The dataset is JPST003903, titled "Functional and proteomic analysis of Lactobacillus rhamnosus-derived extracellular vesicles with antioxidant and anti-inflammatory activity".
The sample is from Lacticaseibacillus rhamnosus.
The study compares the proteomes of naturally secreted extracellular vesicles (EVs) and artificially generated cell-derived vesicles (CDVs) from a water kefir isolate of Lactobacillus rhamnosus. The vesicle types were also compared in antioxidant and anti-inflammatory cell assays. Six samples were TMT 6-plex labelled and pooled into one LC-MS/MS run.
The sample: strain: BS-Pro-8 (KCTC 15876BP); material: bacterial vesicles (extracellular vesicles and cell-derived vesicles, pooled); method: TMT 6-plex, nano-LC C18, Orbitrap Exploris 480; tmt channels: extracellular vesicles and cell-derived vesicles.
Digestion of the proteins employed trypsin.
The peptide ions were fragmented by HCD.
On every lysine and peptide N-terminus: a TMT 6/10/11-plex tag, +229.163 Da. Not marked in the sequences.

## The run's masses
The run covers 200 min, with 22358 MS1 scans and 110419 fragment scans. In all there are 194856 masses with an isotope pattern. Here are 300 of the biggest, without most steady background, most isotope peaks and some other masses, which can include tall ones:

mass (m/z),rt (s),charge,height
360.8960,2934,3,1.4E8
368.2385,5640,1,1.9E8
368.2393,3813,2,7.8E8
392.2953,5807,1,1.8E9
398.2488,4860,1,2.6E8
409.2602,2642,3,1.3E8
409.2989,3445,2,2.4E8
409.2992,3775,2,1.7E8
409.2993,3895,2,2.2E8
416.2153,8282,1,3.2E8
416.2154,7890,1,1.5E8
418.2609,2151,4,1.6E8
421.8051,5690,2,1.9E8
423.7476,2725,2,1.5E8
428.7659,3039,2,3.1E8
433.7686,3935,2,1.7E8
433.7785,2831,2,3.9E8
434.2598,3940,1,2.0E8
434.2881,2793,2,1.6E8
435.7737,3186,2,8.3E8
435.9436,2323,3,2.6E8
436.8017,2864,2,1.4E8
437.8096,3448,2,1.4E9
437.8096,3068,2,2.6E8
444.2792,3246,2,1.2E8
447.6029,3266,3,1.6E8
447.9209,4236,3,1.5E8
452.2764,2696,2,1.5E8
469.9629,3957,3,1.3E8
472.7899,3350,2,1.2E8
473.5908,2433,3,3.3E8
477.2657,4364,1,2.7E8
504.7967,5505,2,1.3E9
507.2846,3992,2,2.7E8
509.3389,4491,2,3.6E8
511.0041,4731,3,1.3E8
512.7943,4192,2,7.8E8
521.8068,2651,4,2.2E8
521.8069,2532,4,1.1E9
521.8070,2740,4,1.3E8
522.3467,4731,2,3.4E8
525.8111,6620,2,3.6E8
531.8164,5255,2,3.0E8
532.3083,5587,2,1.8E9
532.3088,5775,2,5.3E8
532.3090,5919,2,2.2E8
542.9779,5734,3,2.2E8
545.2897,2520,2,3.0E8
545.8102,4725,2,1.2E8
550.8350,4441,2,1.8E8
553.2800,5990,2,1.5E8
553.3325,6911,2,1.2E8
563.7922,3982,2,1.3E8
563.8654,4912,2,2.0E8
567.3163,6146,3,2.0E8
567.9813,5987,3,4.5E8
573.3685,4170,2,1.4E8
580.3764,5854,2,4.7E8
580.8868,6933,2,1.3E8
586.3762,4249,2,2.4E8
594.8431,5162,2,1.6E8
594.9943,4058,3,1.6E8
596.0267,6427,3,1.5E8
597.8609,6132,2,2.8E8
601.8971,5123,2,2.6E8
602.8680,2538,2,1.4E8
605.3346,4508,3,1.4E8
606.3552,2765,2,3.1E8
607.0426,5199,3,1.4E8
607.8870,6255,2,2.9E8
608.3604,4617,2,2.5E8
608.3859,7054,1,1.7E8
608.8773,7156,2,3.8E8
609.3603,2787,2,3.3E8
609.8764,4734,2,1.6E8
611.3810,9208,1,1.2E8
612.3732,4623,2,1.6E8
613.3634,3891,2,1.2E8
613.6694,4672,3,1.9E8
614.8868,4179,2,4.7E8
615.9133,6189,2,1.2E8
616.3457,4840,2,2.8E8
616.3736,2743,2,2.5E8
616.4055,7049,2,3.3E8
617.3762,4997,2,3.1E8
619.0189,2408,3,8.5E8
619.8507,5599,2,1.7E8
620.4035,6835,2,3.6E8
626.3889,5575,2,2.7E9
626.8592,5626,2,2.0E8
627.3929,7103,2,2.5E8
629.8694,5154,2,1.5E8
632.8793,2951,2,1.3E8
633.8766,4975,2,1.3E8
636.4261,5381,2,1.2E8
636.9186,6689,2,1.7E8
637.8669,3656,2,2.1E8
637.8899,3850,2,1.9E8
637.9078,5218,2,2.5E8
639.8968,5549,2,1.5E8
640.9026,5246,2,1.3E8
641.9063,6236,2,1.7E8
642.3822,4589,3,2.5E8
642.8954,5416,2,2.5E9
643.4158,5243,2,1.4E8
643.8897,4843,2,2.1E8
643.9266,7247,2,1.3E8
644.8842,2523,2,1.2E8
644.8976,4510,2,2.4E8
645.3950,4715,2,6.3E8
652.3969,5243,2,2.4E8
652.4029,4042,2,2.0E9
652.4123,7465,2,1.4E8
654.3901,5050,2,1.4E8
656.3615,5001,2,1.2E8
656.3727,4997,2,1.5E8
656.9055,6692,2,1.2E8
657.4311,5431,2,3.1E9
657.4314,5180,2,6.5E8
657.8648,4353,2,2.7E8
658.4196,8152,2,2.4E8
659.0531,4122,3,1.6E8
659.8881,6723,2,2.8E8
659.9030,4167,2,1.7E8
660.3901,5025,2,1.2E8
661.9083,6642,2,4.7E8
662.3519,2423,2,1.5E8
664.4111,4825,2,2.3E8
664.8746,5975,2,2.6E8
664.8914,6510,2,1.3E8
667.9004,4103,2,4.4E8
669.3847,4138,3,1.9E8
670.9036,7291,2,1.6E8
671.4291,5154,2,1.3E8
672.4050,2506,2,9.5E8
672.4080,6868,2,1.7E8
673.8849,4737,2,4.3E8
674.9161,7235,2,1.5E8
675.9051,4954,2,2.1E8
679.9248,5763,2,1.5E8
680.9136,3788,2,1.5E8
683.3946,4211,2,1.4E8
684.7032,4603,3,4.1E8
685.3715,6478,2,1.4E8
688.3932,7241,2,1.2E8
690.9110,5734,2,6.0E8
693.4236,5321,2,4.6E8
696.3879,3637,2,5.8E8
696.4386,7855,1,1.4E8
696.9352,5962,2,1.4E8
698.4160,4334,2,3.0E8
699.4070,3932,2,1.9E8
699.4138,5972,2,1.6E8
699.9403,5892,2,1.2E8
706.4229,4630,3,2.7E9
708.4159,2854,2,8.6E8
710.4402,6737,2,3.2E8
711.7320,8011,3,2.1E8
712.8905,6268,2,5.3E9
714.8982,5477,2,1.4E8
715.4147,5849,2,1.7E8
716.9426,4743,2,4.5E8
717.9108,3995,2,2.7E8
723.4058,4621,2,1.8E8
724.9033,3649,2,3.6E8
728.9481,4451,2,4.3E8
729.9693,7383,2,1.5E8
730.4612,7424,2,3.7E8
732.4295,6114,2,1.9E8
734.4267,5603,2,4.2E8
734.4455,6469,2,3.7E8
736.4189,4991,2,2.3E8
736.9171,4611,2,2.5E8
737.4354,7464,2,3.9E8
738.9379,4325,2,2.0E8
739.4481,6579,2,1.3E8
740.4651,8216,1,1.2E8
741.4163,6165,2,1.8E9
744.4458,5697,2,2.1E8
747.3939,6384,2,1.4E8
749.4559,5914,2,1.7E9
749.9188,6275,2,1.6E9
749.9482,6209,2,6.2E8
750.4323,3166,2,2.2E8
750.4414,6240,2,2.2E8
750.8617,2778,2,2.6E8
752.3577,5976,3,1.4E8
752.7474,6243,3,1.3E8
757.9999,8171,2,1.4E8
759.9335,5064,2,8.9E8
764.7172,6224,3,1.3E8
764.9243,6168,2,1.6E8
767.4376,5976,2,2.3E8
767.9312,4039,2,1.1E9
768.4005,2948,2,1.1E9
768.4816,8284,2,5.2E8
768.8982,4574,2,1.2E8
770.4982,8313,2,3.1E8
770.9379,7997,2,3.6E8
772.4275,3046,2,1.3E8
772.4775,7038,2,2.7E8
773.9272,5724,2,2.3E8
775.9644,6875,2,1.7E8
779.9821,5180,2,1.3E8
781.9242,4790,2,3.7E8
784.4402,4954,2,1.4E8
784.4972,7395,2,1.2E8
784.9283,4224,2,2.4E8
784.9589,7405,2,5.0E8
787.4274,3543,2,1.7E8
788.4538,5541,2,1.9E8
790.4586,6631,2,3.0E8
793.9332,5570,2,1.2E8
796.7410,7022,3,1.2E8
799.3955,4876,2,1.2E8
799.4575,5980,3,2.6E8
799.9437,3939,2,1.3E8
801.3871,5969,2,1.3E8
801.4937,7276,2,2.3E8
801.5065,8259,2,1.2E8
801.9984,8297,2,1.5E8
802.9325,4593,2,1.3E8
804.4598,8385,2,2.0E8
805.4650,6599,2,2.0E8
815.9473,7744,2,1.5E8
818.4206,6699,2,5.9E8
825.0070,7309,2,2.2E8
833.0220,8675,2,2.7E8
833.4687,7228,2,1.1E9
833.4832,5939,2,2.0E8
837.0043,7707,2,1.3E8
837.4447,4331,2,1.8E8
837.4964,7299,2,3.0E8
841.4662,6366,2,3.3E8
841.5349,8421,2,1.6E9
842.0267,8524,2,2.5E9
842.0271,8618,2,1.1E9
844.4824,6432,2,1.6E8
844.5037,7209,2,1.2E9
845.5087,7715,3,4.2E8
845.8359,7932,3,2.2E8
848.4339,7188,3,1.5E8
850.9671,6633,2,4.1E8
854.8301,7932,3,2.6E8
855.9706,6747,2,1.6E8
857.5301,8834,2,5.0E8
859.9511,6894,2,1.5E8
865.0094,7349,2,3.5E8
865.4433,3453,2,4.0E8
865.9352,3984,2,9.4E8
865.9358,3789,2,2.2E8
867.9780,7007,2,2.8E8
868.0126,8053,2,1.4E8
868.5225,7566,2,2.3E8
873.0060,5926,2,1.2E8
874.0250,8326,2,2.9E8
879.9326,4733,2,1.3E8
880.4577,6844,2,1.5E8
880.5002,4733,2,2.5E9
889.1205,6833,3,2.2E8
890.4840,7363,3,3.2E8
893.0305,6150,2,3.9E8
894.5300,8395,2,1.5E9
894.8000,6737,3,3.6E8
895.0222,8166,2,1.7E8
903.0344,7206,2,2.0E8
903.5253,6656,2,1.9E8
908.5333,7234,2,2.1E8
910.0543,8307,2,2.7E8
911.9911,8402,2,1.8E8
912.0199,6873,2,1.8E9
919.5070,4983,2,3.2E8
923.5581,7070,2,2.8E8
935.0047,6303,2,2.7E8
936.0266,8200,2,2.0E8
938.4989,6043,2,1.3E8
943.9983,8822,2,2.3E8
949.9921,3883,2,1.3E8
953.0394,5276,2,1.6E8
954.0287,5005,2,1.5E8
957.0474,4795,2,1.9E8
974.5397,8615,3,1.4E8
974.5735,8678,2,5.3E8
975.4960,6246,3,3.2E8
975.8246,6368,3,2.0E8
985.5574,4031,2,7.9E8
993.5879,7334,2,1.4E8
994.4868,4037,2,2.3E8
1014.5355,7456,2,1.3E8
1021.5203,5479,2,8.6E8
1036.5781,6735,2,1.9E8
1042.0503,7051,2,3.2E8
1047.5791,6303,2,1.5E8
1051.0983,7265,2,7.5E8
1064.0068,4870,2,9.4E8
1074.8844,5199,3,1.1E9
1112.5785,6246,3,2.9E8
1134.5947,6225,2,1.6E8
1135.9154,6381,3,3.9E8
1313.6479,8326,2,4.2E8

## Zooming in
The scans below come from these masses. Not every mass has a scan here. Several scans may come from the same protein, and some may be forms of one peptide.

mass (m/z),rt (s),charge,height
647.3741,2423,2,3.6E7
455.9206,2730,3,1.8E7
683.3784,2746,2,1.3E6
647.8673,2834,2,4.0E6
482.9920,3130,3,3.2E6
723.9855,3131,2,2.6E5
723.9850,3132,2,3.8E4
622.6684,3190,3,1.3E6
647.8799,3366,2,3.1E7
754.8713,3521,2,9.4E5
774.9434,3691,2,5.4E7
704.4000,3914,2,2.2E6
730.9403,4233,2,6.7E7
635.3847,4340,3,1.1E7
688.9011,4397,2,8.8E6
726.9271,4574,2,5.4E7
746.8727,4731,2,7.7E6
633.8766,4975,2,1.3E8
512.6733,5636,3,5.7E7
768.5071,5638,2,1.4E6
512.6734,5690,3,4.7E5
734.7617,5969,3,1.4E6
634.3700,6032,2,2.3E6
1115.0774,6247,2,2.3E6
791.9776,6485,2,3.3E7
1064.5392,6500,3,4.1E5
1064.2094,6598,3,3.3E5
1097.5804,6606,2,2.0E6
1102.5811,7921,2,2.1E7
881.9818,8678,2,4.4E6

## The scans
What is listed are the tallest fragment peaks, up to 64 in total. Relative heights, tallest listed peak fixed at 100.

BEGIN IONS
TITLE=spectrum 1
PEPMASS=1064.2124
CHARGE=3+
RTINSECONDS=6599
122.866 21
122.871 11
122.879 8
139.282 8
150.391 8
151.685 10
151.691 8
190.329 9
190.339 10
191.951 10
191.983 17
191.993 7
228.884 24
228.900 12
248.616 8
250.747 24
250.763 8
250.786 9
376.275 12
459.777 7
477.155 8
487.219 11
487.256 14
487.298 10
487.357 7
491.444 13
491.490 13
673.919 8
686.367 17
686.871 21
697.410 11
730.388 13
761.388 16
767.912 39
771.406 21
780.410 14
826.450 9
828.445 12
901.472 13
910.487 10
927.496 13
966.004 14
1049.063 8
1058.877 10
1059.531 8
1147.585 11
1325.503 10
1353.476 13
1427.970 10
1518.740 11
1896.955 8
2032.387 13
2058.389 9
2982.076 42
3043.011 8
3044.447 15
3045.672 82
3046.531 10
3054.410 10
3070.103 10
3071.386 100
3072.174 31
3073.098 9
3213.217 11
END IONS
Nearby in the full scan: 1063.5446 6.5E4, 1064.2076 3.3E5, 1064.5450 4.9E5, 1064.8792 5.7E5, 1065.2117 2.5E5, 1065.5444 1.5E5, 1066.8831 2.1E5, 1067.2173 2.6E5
Putative peptide: KQYGSSFDSTLEQNGYTESSFK
ID confidence: probable
What each peak is: 376.28 is y1; 459.78 is b4-NH3^2; 686.37 is b8^2; 686.87 is b8^2 isotope; 697.41 is y4; 771.41 is b10-H2O^2; 780.41 is b10^2; 826.45 is y5; 828.45 is b11-NH3^2; 901.47 is b12^2; 927.50 is y6; 1147.59 is y8; 1518.74 is y11

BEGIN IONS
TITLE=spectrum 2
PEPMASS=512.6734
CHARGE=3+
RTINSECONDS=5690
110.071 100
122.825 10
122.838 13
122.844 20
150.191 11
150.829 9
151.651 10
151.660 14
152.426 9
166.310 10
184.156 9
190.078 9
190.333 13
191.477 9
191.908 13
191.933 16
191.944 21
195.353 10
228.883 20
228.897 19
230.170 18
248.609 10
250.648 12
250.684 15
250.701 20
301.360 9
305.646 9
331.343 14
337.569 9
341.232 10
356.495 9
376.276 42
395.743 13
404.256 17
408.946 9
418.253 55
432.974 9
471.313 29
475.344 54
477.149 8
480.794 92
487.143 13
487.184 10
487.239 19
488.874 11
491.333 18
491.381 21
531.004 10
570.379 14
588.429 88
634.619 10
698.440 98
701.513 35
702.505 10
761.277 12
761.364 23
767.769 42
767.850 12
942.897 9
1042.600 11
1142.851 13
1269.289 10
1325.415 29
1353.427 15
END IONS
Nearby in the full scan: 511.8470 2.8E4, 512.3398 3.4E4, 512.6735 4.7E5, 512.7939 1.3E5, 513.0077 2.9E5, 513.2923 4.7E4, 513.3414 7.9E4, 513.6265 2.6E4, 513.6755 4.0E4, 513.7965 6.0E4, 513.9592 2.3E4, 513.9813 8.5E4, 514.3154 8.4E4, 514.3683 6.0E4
Putative peptide: IQVQHILVK
ID confidence: secure
What each peak is: 110.07 is imm H; 230.17 is intact tag; 376.28 is y1; 418.25 is b5^2; 471.31 is b2; 475.34 is y2; 570.38 is b3; 588.43 is y3; 698.44 is b4; 701.51 is y4

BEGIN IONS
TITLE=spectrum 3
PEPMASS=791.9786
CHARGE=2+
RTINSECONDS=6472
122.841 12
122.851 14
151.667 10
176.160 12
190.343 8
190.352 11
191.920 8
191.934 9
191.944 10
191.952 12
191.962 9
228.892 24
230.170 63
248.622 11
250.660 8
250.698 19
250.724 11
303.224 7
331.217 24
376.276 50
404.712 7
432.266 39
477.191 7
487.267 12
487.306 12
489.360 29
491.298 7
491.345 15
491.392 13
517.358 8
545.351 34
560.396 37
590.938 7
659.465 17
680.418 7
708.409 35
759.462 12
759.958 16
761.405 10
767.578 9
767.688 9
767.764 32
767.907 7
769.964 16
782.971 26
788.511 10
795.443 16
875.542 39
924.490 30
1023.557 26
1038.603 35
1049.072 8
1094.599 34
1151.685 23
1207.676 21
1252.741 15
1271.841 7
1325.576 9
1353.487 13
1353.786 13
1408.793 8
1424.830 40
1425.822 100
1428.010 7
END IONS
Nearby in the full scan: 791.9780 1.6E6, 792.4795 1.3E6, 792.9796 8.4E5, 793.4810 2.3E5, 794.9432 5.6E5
Putative peptide: TTLYSEVALK
ID confidence: secure
What each peak is: 230.17 is intact tag; 303.22 is a1; 331.22 is b1; 376.28 is y1; 432.27 is b2; 489.36 is y2; 517.36 is a3; 545.35 is b3; 560.40 is y3; 659.47 is y4; 680.42 is a4; 708.41 is b4; 782.97 is precursor-H2O^2; 788.51 is y5; 795.44 is b5; 875.54 is y6; 924.49 is b6; 1023.56 is b7; 1038.60 is y7; 1094.60 is b8; 1151.69 is y8; 1207.68 is b9; 1252.74 is y9

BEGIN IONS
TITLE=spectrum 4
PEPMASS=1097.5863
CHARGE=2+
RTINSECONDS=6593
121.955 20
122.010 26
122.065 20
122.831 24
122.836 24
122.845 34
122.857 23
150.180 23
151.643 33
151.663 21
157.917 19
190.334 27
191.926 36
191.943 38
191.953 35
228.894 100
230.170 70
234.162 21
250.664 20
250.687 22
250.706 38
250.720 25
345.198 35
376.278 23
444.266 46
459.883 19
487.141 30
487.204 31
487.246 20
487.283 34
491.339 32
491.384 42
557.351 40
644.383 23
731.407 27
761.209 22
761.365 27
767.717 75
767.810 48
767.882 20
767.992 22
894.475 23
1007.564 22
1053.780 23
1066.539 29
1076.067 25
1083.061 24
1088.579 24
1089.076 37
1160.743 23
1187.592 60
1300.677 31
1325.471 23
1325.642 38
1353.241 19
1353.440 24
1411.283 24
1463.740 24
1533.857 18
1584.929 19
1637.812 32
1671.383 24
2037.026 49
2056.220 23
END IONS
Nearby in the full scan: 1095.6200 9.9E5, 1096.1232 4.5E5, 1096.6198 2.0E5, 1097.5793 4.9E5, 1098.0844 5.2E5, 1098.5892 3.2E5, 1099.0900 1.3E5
Putative peptide: DVLSSYLSTSSSSSTSK
ID confidence: secure
What each peak is: 230.17 is intact tag; 345.20 is b1; 376.28 is y1; 444.27 is b2; 557.35 is b3; 644.38 is b4; 731.41 is b5; 894.48 is b6; 1007.56 is b7; 1088.58 is precursor-H2O^2; 1089.08 is precursor-NH3^2; 1187.59 is y10; 1300.68 is y11; 1463.74 is y12; 1637.81 is y14

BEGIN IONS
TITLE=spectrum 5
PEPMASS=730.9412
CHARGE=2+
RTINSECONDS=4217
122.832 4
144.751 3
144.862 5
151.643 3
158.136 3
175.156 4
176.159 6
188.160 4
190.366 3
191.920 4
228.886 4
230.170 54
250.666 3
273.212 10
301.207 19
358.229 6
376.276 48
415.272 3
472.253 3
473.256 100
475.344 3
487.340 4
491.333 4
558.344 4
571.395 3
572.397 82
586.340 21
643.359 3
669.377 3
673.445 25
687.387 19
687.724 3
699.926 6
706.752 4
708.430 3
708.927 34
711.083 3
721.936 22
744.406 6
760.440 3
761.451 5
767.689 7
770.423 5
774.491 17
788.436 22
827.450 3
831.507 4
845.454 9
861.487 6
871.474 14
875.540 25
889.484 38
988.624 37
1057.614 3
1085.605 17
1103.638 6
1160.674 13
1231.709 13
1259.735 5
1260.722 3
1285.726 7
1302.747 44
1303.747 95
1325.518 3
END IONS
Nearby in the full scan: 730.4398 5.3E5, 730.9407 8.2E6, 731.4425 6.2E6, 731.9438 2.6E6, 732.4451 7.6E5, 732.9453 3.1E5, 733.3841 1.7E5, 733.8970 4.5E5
Putative peptide: AGDITTTPVK
ID confidence: secure
What each peak is: 230.17 is intact tag; 273.21 is a1; 301.21 is b1; 358.23 is b2; 376.28 is y1; 473.26 is b3; 475.34 is y2; 558.34 is a4; 572.40 is y3; 586.34 is b4; 669.38 is b5-H2O; 673.45 is y4; 687.39 is b5; 721.94 is precursor-H2O^2; 760.44 is a6; 770.42 is b6-H2O; 774.49 is y5; 788.44 is b6; 861.49 is a7; 871.47 is b7-H2O; 875.54 is y6; 889.48 is b7; 988.62 is y7; 1057.61 is a9; 1085.61 is b9; 1160.67 is y9

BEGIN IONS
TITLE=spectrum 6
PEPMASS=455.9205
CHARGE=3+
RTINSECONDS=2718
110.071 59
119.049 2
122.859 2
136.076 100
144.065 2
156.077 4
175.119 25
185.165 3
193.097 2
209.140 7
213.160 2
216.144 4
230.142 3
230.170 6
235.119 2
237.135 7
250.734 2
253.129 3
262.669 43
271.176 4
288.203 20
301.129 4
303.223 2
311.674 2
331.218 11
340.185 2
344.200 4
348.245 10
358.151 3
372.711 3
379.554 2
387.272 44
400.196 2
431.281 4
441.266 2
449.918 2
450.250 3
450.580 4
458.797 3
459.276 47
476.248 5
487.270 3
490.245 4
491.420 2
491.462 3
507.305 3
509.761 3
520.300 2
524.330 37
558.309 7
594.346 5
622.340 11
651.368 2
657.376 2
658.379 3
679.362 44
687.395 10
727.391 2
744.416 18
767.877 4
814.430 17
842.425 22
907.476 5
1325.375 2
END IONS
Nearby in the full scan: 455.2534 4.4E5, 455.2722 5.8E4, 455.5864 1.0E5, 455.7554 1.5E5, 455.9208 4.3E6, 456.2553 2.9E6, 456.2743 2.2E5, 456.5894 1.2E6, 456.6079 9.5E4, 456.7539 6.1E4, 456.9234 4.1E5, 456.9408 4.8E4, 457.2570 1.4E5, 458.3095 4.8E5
Putative peptide: TQYGYHVIR
ID confidence: secure
What each peak is: 110.07 is imm H; 136.08 is imm Y; 175.12 is y1; 185.17 is int. VI-CO; 209.14 is int. HV-CO; 213.16 is int. VI; 230.17 is intact tag; 237.14 is int. HV; 262.67 is y4^2; 271.18 is y2-NH3; 288.20 is y2; 301.13 is int. YH; 303.22 is a1; 331.22 is b1; 344.20 is y5^2; 358.15 is int. GYH; 372.71 is y6^2; 387.27 is y3; 400.20 is int. YHV; 431.28 is a2; 441.27 is b2-H2O; 449.92 is precursor-H2O^3; 450.25 is precursor-NH3^3; 450.58 is precursor-NH3^3 isotope; 459.28 is b2; 490.25 is b6^2; 507.31 is y4-NH3; 509.76 is y8-NH3^2; 524.33 is y4; 594.35 is a3; 622.34 is b3; 651.37 is a4; 679.36 is b4; 687.40 is y5; 727.39 is y6-NH3; 744.42 is y6; 814.43 is a5; 842.43 is b5; 907.48 is y7

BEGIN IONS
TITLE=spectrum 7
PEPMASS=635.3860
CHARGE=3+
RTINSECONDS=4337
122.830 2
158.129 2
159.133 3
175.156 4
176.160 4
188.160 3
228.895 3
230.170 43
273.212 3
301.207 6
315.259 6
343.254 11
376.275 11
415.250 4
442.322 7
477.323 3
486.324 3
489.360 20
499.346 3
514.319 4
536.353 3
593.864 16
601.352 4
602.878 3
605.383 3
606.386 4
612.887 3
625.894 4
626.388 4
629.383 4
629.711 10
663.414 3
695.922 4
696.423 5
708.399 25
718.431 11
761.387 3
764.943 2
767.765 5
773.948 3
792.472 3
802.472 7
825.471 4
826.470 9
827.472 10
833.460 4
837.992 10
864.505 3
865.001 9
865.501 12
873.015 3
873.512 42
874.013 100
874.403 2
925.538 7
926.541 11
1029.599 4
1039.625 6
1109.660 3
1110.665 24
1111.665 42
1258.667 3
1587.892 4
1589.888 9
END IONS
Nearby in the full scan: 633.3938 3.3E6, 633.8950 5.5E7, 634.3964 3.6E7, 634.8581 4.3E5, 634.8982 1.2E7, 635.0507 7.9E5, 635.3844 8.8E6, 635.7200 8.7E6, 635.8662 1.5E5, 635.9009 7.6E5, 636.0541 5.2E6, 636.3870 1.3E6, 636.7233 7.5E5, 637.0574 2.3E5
Putative peptide: ANVSIKDNDLK
ID confidence: secure
What each peak is: 230.17 is intact tag; 273.21 is a1; 301.21 is b1; 376.28 is y1; 415.25 is b2; 486.32 is a3; 489.36 is y2; 514.32 is b3; 536.35 is b6^2; 593.86 is b7^2; 601.35 is b4; 629.38 is precursor-H2O^3; 629.71 is precursor-NH3^3; 695.92 is y8^2; 696.42 is b5-H2O; 708.40 is b9^2; 718.43 is y4; 764.94 is b10^2; 802.47 is y10^2; 833.46 is y5

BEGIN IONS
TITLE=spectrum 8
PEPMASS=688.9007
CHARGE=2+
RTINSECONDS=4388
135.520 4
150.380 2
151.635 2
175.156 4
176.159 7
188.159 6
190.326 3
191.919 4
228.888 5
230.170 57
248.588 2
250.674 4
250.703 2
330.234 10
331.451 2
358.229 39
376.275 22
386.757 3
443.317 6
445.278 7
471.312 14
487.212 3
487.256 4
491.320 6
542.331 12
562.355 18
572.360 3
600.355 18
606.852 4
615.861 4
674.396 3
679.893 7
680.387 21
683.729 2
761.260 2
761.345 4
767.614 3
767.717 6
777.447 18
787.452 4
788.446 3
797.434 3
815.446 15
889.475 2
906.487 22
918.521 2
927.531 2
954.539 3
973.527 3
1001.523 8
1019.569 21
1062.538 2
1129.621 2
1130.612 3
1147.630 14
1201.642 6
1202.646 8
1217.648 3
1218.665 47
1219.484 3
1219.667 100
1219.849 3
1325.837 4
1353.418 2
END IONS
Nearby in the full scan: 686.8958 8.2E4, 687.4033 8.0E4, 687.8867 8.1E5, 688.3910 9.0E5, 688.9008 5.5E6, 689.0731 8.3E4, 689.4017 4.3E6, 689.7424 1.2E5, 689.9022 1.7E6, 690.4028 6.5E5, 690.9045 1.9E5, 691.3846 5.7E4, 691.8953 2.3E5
Putative peptide: QIESQWK
ID confidence: secure
What each peak is: 230.17 is intact tag; 330.23 is a1; 358.23 is b1; 376.28 is y1; 443.32 is a2; 471.31 is b2; 562.36 is y2; 572.36 is a3; 600.36 is b3; 679.89 is precursor-H2O^2; 680.39 is precursor-NH3^2; 777.45 is y4; 787.45 is a5; 797.43 is b5-H2O; 815.45 is b5; 906.49 is y5; 973.53 is a6; 1001.52 is b6; 1019.57 is y6

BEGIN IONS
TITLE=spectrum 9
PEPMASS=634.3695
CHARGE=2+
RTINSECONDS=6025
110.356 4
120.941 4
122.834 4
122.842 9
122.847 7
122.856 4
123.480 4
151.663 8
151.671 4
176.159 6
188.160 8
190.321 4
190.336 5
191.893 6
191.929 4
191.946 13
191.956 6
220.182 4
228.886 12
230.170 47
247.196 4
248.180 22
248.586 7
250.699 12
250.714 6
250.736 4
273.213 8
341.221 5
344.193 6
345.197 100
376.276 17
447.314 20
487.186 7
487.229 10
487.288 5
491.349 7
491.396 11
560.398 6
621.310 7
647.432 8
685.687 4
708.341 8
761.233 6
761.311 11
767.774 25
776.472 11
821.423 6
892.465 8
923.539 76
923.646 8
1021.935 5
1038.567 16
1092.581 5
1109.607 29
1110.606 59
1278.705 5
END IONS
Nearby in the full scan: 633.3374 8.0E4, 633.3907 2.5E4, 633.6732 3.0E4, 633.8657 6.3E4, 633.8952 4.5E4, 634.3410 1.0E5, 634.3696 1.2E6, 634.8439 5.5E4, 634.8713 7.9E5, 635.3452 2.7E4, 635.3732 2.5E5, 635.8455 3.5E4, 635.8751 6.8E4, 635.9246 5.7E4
Putative peptide: N[+0.9840]FESLAK
ID confidence: secure
What each peak is: 230.17 is intact tag; 345.20 is b1; 376.28 is y1; 447.31 is y2; 560.40 is y3; 621.31 is b3; 647.43 is y4; 708.34 is b4; 776.47 is y5; 821.42 is b5; 892.47 is b6; 923.54 is y6

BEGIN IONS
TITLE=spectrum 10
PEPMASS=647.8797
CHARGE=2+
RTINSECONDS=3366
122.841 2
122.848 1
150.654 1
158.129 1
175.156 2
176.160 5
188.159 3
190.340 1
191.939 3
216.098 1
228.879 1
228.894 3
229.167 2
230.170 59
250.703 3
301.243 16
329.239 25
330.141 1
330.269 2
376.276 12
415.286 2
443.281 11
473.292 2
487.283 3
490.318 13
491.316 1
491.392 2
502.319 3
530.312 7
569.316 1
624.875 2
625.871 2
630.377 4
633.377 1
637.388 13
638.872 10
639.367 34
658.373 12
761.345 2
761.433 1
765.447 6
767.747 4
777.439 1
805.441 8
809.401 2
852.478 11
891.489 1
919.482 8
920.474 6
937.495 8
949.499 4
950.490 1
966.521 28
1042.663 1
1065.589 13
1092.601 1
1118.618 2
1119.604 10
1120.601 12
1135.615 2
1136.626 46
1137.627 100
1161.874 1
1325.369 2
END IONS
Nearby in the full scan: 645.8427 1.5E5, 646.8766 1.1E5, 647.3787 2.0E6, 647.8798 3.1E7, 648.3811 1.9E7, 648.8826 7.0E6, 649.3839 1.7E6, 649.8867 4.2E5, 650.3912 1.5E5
Putative peptide: VNSQFNK
ID confidence: secure
What each peak is: 216.10 is int. SQ; 230.17 is intact tag; 301.24 is a1; 329.24 is b1; 330.14 is int. NSQ; 376.28 is y1; 415.29 is a2; 443.28 is b2; 473.29 is y2-NH3; 490.32 is y2; 502.32 is a3; 530.31 is b3; 630.38 is a4; 637.39 is y3; 638.87 is precursor-H2O^2; 639.37 is precursor-NH3^2; 658.37 is b4; 765.45 is y4; 805.44 is b5; 852.48 is y5; 891.49 is a6; 919.48 is b6; 949.50 is y6-NH3; 966.52 is y6

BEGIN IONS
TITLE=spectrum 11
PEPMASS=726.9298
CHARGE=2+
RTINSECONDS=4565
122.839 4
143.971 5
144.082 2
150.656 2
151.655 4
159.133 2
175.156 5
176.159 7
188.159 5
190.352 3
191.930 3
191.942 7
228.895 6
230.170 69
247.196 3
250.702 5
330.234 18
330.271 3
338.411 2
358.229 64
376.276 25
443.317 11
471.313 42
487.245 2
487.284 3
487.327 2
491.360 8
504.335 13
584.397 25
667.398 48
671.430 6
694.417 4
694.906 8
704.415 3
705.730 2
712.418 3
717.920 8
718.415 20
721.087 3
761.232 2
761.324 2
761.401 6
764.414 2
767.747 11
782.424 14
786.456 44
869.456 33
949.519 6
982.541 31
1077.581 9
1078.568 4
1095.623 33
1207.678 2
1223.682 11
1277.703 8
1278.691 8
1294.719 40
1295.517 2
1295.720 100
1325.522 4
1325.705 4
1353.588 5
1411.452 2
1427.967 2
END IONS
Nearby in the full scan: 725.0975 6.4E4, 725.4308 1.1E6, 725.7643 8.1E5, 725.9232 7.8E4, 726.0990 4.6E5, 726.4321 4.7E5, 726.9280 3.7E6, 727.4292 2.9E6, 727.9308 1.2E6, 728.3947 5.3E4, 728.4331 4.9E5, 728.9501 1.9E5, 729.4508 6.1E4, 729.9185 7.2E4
Putative peptide: QIISDYQK
ID confidence: secure
What each peak is: 230.17 is intact tag; 330.23 is a1; 358.23 is b1; 376.28 is y1; 443.32 is a2; 471.31 is b2; 504.34 is y2; 584.40 is b3; 667.40 is y3; 671.43 is b4; 717.92 is precursor-H2O^2; 718.42 is precursor-NH3^2; 764.41 is y4-H2O; 782.42 is y4; 786.46 is b5; 869.46 is y5; 949.52 is b6; 982.54 is y6; 1077.58 is b7; 1095.62 is y7

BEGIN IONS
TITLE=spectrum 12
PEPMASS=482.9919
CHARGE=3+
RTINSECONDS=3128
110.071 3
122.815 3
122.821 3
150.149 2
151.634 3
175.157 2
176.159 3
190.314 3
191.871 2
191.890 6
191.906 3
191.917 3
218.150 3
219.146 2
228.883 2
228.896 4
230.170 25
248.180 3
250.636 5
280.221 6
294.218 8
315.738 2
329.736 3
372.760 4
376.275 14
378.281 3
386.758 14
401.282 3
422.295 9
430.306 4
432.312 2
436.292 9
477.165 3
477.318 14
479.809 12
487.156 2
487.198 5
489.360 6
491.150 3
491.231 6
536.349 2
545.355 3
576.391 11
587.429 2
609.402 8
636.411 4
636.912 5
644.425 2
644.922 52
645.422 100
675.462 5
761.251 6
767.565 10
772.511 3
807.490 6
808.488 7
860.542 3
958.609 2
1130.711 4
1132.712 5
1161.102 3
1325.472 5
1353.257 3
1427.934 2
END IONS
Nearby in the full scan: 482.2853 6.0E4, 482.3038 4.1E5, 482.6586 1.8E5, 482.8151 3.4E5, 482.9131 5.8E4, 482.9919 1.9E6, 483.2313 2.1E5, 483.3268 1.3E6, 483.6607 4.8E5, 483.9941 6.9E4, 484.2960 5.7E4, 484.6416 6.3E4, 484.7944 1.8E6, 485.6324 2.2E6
Putative peptide: KANVSIK
ID confidence: secure
What each peak is: 230.17 is intact tag; 294.22 is b1^2; 329.74 is b2^2; 376.28 is y1; 386.76 is b3^2; 436.29 is b4^2; 477.32 is precursor-NH3^3; 479.81 is b5^2; 489.36 is y2; 536.35 is b6^2; 576.39 is y3; 587.43 is b1; 675.46 is y4; 772.51 is b3; 860.54 is y6; 958.61 is b5

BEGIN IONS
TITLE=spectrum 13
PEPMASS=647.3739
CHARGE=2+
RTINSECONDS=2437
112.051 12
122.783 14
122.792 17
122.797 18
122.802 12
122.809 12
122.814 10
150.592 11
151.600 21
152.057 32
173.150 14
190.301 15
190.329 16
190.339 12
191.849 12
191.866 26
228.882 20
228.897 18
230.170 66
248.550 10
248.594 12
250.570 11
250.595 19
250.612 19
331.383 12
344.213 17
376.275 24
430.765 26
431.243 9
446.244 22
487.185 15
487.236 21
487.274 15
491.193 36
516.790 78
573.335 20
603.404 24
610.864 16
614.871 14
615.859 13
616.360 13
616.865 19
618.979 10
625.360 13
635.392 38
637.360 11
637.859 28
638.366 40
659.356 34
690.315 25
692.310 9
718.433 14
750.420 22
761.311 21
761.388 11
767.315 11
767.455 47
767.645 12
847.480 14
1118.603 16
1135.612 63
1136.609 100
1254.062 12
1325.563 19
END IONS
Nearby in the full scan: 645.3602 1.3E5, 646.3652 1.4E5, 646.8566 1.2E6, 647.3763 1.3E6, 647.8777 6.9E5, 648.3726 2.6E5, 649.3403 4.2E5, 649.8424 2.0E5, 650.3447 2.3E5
Putative peptide: NSIDTGTK
ID confidence: favoured
What each peak is: 230.17 is intact tag; 344.21 is b1; 376.28 is y1; 431.24 is b2; 635.39 is y4; 638.37 is precursor-H2O^2; 659.36 is b4; 750.42 is y5

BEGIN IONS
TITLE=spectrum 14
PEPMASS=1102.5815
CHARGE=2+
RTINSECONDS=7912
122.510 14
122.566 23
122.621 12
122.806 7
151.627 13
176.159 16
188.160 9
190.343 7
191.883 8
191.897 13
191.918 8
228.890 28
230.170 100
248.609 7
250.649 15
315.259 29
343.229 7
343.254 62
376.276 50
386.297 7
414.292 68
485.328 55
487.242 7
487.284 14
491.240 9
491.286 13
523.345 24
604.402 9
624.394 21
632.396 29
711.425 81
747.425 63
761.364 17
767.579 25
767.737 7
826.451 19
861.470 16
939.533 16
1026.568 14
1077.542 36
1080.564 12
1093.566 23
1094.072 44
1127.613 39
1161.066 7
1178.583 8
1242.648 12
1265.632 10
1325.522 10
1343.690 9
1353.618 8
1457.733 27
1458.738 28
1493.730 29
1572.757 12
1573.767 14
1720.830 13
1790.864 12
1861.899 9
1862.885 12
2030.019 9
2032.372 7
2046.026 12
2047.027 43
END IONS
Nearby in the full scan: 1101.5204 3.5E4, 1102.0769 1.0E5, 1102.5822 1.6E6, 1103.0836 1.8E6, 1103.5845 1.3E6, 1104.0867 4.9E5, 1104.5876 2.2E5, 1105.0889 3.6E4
Putative peptide: LAAFDNTDTSLDSTFK
ID confidence: secure
What each peak is: 230.17 is intact tag; 315.26 is a1; 343.25 is b1; 376.28 is y1; 386.30 is a2; 414.29 is b2; 485.33 is b3; 523.35 is y2; 604.40 is a4; 624.39 is y3; 632.40 is b4; 711.43 is y4; 747.43 is b5; 826.45 is y5; 861.47 is b6; 939.53 is y6; 1026.57 is y7; 1077.54 is b8; 1093.57 is precursor-H2O^2; 1094.07 is precursor-NH3^2; 1127.61 is y8; 1178.58 is b9; 1242.65 is y9; 1265.63 is b10; 1343.69 is y10; 1457.73 is y11; 1458.74 is y11 isotope; 1493.73 is b12; 1572.76 is y12; 1573.77 is y12 isotope; 1790.86 is y14; 1861.90 is y15

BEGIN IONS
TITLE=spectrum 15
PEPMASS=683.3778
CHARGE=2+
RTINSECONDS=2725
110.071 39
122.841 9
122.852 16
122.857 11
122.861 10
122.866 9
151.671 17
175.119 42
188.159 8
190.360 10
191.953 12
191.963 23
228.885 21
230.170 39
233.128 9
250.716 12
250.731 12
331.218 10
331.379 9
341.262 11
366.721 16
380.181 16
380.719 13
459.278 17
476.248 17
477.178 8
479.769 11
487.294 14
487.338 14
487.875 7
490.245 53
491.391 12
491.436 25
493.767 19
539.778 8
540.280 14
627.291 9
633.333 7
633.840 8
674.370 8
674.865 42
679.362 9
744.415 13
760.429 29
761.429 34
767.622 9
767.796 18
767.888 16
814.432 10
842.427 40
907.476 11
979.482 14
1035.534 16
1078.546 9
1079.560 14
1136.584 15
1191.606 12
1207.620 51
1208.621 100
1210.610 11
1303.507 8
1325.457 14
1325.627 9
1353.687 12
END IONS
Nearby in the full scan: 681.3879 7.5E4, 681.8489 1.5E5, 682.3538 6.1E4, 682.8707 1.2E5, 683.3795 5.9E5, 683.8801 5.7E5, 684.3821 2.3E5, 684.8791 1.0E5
Same neutral mass as scan 6, at another charge and at about the same time. Recurring here: that scan's b1, b2, b4, b5, b6^2, y1, y6 and y7.
Putative peptide: TQYGYHVIR
ID confidence: secure
What each peak is: 110.07 is imm H; 175.12 is y1; 230.17 is intact tag; 331.22 is b1; 459.28 is b2; 490.25 is b6^2; 539.78 is b7^2; 674.37 is precursor-H2O^2; 674.87 is precursor-NH3^2; 679.36 is b4; 744.42 is y6; 814.43 is a5; 842.43 is b5; 907.48 is y7; 979.48 is b6; 1035.53 is y8; 1078.55 is b7

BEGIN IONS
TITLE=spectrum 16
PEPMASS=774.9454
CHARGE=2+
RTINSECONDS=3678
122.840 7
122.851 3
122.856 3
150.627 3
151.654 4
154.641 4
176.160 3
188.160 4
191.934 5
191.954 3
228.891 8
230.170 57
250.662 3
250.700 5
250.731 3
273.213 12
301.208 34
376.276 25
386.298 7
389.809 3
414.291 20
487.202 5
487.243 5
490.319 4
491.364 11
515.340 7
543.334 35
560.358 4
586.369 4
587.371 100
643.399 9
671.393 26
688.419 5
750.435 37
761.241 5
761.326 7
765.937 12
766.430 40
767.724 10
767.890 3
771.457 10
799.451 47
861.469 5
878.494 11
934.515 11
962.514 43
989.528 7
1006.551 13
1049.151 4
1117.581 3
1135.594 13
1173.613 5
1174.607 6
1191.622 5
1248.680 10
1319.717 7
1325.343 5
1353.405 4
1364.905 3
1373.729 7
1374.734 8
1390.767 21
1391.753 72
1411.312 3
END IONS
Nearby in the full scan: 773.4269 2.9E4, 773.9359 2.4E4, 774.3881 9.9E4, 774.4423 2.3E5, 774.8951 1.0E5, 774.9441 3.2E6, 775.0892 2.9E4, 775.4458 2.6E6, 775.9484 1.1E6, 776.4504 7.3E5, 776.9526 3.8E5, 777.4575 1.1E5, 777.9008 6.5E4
Putative peptide: ALEQQYPNK
ID confidence: secure
What each peak is: 230.17 is intact tag; 273.21 is a1; 301.21 is b1; 376.28 is y1; 386.30 is a2; 414.29 is b2; 490.32 is y2; 515.34 is a3; 543.33 is b3; 587.37 is y3; 643.40 is a4; 671.39 is b4; 750.44 is y4; 765.94 is precursor-H2O^2; 766.43 is precursor-NH3^2; 771.46 is a5; 799.45 is b5; 861.47 is y5-NH3; 878.49 is y5; 934.52 is a6; 962.51 is b6; 989.53 is y6-NH3; 1006.55 is y6; 1117.58 is y7-H2O; 1135.59 is y7; 1173.61 is b8; 1174.61 is b8 isotope; 1248.68 is y8

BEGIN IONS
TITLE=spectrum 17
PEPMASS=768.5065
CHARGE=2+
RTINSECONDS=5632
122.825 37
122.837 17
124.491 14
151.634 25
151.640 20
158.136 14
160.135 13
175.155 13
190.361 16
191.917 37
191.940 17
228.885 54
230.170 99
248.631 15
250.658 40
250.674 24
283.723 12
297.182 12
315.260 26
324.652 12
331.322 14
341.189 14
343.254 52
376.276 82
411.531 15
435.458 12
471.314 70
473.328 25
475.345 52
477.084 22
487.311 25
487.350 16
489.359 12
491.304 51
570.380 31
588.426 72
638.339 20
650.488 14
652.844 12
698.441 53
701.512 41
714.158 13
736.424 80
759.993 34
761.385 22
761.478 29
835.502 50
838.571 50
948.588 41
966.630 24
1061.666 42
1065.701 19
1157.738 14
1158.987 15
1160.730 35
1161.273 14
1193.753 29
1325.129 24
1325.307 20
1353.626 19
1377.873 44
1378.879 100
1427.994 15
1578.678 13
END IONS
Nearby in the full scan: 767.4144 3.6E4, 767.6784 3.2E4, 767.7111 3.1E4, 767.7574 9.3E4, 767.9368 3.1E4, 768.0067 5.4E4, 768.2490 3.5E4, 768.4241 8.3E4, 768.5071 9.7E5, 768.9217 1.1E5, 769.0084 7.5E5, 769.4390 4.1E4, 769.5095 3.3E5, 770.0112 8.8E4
The same neutral mass as scan 2, at another charge. Shared peaks include scan 2's b2, b3, b4, y1, y2, y3 and y4.
Putative peptide: IQVQHILVK
ID confidence: secure
What each peak is: 230.17 is intact tag; 315.26 is a1; 343.25 is b1; 376.28 is y1; 471.31 is b2; 475.35 is y2; 570.38 is b3; 588.43 is y3; 698.44 is b4; 701.51 is y4; 759.99 is precursor-NH3^2; 835.50 is b5; 838.57 is y5; 948.59 is b6; 966.63 is y6; 1061.67 is b7; 1065.70 is y7; 1160.73 is b8; 1193.75 is y8

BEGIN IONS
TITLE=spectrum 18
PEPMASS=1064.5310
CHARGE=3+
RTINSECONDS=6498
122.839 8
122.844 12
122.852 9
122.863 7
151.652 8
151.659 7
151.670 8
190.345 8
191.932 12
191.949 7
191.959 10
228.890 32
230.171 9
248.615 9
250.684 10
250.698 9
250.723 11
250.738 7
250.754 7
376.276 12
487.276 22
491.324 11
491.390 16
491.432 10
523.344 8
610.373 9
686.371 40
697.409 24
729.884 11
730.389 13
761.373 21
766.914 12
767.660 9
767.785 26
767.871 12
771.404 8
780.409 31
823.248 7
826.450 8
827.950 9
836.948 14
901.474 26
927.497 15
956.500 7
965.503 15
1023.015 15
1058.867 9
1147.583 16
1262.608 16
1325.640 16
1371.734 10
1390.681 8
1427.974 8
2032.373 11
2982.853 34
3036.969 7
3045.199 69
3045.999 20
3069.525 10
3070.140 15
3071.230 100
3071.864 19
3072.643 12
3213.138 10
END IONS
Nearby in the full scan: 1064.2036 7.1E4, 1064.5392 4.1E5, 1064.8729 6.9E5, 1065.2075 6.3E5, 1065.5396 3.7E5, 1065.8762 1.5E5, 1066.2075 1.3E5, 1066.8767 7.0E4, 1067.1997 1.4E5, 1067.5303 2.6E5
Against scan 1, the neutral mass is about 0.96 Da heavier. Shared peaks include that scan's b8^2, b10^2, b12^2, y1, y4, y5, y6 and y8.
Putative peptide: KQYGSSFDSTLEQN[+0.9840]GYTESSFK
ID confidence: probable
What each peak is: 230.17 is intact tag; 376.28 is y1; 523.34 is y2; 610.37 is y3; 686.37 is b8^2; 697.41 is y4; 729.88 is b9^2; 730.39 is b9^2 isotope; 771.40 is b10-H2O^2; 780.41 is b10^2; 826.45 is y5; 827.95 is b11-H2O^2; 836.95 is b11^2; 901.47 is b12^2; 927.50 is y6; 956.50 is b13-H2O^2; 965.50 is b13^2; 1023.02 is b14^2; 1058.87 is precursor-NH3^3; 1147.58 is y8; 1262.61 is y9; 1371.73 is b8; 1390.68 is y10

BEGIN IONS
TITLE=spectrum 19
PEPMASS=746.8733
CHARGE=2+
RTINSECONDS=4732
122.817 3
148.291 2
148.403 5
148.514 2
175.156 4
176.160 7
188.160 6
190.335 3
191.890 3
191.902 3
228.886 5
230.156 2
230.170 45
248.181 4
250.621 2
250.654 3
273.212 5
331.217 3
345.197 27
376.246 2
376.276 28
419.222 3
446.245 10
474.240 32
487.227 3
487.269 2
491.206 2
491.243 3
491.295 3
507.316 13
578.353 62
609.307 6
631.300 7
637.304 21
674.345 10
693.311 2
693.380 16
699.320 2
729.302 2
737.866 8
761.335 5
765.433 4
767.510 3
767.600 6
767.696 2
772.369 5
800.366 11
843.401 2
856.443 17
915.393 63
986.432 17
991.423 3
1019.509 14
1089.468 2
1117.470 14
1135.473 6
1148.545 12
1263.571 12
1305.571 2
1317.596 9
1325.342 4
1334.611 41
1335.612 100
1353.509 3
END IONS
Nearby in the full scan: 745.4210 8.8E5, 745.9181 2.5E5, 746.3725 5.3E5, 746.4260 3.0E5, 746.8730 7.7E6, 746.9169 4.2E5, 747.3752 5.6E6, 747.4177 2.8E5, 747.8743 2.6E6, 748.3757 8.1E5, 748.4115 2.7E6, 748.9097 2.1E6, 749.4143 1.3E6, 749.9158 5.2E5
Putative peptide: DEYYDAMK
ID confidence: secure
What each peak is: 230.17 is intact tag; 345.20 is b1; 376.28 is y1; 446.25 is a2; 474.24 is b2; 507.32 is y2; 578.35 is y3; 609.31 is a3; 637.30 is b3; 693.38 is y4; 737.87 is precursor-H2O^2; 772.37 is a4; 800.37 is b4; 856.44 is y5; 915.39 is b5; 986.43 is b6; 1019.51 is y6; 1117.47 is b7; 1148.55 is y7

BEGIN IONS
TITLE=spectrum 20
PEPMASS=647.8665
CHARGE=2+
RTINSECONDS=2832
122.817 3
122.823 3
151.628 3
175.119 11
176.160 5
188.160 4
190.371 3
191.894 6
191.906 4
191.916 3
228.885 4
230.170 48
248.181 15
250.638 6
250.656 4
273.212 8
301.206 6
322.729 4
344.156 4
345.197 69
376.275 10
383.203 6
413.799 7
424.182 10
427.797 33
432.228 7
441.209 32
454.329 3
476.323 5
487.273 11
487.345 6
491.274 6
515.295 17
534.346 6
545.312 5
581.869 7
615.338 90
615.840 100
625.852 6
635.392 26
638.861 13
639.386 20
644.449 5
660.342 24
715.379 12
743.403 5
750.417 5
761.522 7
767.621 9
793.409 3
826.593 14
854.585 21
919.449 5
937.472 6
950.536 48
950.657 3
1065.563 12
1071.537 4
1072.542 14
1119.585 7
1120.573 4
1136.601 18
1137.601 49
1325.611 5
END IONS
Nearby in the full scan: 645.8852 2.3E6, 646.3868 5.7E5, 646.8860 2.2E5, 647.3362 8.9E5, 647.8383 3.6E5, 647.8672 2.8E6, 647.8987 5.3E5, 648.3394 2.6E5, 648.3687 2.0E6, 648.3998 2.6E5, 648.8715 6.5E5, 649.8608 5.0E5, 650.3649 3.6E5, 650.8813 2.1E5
Putative peptide: N[+0.9840]SIDTGTK
ID confidence: secure
What each peak is: 230.17 is intact tag; 345.20 is b1; 376.28 is y1; 432.23 is b2; 534.35 is y3; 545.31 is b3; 635.39 is y4; 638.86 is precursor-H2O^2; 660.34 is b4; 750.42 is y5; 919.45 is b7; 950.54 is y7

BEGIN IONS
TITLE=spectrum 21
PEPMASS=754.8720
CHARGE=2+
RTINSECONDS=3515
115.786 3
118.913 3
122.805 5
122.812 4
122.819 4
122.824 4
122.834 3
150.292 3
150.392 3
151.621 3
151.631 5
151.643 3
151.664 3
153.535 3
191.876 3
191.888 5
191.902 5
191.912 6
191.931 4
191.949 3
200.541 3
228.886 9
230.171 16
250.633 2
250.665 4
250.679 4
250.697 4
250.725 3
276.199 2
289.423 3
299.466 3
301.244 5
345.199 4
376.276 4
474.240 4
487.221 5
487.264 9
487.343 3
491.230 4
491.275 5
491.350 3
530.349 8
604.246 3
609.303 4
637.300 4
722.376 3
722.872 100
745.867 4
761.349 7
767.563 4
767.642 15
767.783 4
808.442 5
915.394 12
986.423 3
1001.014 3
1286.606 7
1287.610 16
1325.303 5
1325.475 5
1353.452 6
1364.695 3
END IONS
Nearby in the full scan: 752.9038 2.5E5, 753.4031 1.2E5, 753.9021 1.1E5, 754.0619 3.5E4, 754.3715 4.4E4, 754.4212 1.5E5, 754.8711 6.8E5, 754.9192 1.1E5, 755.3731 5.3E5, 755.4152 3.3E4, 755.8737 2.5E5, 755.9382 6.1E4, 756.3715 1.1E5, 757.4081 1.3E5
Compared with scan 19, this peptide measures about 16.00 Da heavier. Recurring here: scan 19's b1, b2, b3, b5, b6 and y1.
Putative peptide: DEYYDAM[+15.9949]K
ID confidence: probable
What each peak is: 230.17 is intact tag; 345.20 is b1; 376.28 is y1; 474.24 is b2; 530.35 is y3-CH4SO; 609.30 is a3; 637.30 is b3; 722.87 is precursor-CH4SO^2; 745.87 is precursor-H2O^2; 808.44 is y5-CH4SO; 915.39 is b5; 986.42 is b6

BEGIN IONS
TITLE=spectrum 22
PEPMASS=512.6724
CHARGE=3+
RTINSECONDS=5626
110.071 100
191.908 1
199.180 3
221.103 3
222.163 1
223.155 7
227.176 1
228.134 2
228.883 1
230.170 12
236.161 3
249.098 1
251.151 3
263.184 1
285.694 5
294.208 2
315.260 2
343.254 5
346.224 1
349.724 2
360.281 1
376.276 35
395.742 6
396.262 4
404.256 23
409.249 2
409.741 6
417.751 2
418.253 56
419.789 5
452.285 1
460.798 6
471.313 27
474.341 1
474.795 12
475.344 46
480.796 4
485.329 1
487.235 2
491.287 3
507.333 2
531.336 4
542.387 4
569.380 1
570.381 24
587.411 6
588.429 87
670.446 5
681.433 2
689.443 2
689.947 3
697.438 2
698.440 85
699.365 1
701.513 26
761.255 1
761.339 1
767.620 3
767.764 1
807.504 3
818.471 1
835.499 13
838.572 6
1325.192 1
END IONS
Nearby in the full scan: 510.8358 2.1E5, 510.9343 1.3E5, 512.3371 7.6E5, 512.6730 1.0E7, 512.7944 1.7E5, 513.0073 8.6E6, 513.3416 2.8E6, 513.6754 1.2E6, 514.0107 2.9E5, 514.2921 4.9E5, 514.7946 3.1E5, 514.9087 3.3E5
Same precursor as scan 2. Recurring here: scan 2's b2, b3, b4, b5^2, y1, y2, y3 and y4.
Putative peptide: IQVQHILVK
ID confidence: secure
What each peak is: 110.07 is imm H; 199.18 is int. IL-CO; 223.16 is int. HI-CO; 227.18 is int. IL; 228.13 is int. QV; 230.17 is intact tag; 251.15 is int. HI; 315.26 is a1; 343.25 is b1; 376.28 is y1; 409.25 is b5-H2O^2; 409.74 is b5-NH3^2; 418.25 is b5^2; 419.79 is y5^2; 471.31 is b2; 474.80 is b6^2; 475.34 is y2; 531.34 is b7^2; 542.39 is a3; 570.38 is b3; 588.43 is y3; 670.45 is a4; 698.44 is b4; 701.51 is y4; 807.50 is a5; 818.47 is b5-NH3; 835.50 is b5; 838.57 is y5

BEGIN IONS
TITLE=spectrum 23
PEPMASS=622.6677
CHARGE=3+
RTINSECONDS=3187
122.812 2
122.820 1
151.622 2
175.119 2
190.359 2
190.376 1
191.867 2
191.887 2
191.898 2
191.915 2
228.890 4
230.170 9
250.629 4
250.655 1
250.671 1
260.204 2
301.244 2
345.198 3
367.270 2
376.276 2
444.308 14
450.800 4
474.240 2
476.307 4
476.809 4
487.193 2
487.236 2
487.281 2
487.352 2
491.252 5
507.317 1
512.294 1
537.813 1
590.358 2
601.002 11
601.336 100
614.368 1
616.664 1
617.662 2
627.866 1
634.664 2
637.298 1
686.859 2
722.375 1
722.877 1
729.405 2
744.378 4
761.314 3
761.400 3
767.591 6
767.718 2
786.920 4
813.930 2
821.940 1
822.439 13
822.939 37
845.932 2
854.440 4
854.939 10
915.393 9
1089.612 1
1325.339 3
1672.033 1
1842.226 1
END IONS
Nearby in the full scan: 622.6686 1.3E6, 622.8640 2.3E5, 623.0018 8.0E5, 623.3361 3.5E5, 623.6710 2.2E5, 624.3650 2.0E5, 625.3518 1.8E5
Against scan 21, the neutral mass is about 357.25 Da heavier. Recurring here: scan 21's b1, b2, b3, b5 and y1.
Putative peptide: DEYYDAM[+15.9949]KK
ID confidence: probable
What each peak is: 230.17 is intact tag; 345.20 is b1; 367.27 is y2^2; 376.28 is y1; 444.31 is y4-CH4SO^2; 474.24 is b2; 476.31 is y4^2; 476.81 is y4^2 isotope; 601.34 is precursor-CH4SO^3; 616.66 is precursor-H2O^3; 637.30 is b3; 729.41 is y8-CH4SO^2; 761.40 is y8^2; 915.39 is b5

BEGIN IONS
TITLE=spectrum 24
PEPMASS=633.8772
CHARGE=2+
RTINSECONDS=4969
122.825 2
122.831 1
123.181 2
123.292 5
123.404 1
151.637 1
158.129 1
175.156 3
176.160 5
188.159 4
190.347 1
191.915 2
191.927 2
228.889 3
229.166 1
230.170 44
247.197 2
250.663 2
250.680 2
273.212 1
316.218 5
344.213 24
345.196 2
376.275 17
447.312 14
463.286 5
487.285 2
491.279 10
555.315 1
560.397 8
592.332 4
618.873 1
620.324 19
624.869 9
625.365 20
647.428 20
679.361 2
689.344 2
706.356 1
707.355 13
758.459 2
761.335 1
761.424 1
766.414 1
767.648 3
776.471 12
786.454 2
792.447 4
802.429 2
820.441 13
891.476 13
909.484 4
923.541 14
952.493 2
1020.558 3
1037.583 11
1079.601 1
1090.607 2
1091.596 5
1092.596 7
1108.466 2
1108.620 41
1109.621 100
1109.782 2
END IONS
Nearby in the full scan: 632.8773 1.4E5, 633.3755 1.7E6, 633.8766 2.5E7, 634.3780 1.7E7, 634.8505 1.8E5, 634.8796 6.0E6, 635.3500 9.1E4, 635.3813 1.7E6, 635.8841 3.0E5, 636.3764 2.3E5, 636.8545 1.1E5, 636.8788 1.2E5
Relative to scan 9, the neutral mass is about 0.98 Da lighter. Shared peaks include scan 9's y1, y2, y3, y4, y5 and y6. Shifted by that mass: scan 9's b1 to 344.21, b3 to 620.32, b4 to 707.36, b5 to 820.44, b6 to 891.48.
Putative peptide: NFESLAK
ID confidence: secure
What each peak is: 230.17 is intact tag; 316.22 is a1; 344.21 is b1; 376.28 is y1; 447.31 is y2; 463.29 is a2; 491.28 is b2; 560.40 is y3; 592.33 is a3; 620.32 is b3; 624.87 is precursor-H2O^2; 625.37 is precursor-NH3^2; 647.43 is y4; 679.36 is a4; 689.34 is b4-H2O; 707.36 is b4; 758.46 is y5-H2O; 776.47 is y5; 792.45 is a5; 802.43 is b5-H2O; 820.44 is b5; 891.48 is b6; 923.54 is y6

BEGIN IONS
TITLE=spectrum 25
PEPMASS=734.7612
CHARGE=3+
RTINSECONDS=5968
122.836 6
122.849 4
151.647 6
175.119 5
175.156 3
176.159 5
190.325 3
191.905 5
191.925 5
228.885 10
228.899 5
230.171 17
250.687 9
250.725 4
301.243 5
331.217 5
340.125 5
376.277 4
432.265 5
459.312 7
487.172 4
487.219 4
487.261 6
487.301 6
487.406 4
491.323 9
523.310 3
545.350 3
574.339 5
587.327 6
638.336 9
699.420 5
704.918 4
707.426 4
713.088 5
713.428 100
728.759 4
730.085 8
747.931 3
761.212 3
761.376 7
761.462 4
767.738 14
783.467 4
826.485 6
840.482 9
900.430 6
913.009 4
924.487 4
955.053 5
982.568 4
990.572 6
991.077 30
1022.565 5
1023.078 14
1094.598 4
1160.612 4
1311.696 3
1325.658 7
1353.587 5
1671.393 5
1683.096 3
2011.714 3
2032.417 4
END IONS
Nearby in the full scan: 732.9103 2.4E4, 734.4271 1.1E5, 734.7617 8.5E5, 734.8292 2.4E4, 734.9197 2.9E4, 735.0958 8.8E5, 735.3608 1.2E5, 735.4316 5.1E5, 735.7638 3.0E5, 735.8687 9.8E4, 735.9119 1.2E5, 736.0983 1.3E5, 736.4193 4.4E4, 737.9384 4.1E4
Relative to scan 3, this peptide measures about 619.32 Da heavier. Recurring here: that scan's b1, b2, b3, b6, b8 and y1.
Putative peptide: TTLYSEVALKDM[+15.9949]K
ID confidence: probable
What each peak is: 230.17 is intact tag; 331.22 is b1; 376.28 is y1; 432.27 is b2; 459.31 is y2-CH4SO; 523.31 is y2; 545.35 is b3; 574.34 is y3-CH4SO; 638.34 is y3; 713.43 is precursor-CH4SO^3; 728.76 is precursor-H2O^3; 747.93 is y9^2; 840.48 is b11^2; 924.49 is b6; 1094.60 is b8

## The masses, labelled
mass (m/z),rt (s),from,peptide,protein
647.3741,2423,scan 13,NSIDTGTK (uncertain),"prsA, if the peptide is right"
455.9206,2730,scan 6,TQYGYHVIR,prsA
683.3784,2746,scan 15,TQYGYHVIR,prsA
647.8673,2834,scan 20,N[+0.9840]SIDTGTK,prsA
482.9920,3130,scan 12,KANVSIK,prsA
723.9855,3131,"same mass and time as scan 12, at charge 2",KANVSIK,prsA
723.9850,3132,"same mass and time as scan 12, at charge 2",KANVSIK,prsA
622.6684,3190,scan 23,DEYYDAM[+15.9949]KK,prsA
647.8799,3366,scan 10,VNSQFNK,prsA
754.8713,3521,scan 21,DEYYDAM[+15.9949]K,prsA
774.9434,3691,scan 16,ALEQQYPNK,prsA
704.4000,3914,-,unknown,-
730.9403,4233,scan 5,AGDITTTPVK,prsA
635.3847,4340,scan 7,ANVSIKDNDLK,prsA
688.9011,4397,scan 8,QIESQWK,prsA
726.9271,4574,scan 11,QIISDYQK,prsA
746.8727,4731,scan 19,DEYYDAMK,prsA
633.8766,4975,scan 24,NFESLAK,prsA
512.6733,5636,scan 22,IQVQHILVK,prsA
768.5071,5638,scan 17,IQVQHILVK,prsA
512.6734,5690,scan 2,IQVQHILVK,prsA
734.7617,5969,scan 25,TTLYSEVALKDM[+15.9949]K,prsA
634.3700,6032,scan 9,N[+0.9840]FESLAK,prsA
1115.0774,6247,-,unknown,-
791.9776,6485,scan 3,TTLYSEVALK,prsA
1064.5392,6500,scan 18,KQYGSSFDSTLEQN[+0.9840]GYTESSFK,prsA
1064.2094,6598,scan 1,KQYGSSFDSTLEQNGYTESSFK,prsA
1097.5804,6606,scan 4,DVLSSYLSTSSSSSTSK,prsA
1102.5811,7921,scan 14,LAAFDNTDTSLDSTFK,prsA
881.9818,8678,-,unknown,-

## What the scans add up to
- Scans 1, 2, 3, 4, 5, 6, 7, 8, 9, 10, 11, 12, 14, 15, 16, 17, 18, 19, 20, 21, 22, 23, 24 and 25: 18 peptides of Foldase protein PrsA (prsA, A0A0D6UDC7). These scans cover residues 36-44, 60-68, 74-80, 83-104, 109-121, 127-133, 139-147, 154-161, 167-173, 175-182, 188-203, 212-230 and 272-300 of its 300 residues. Scan 13 may belong here too.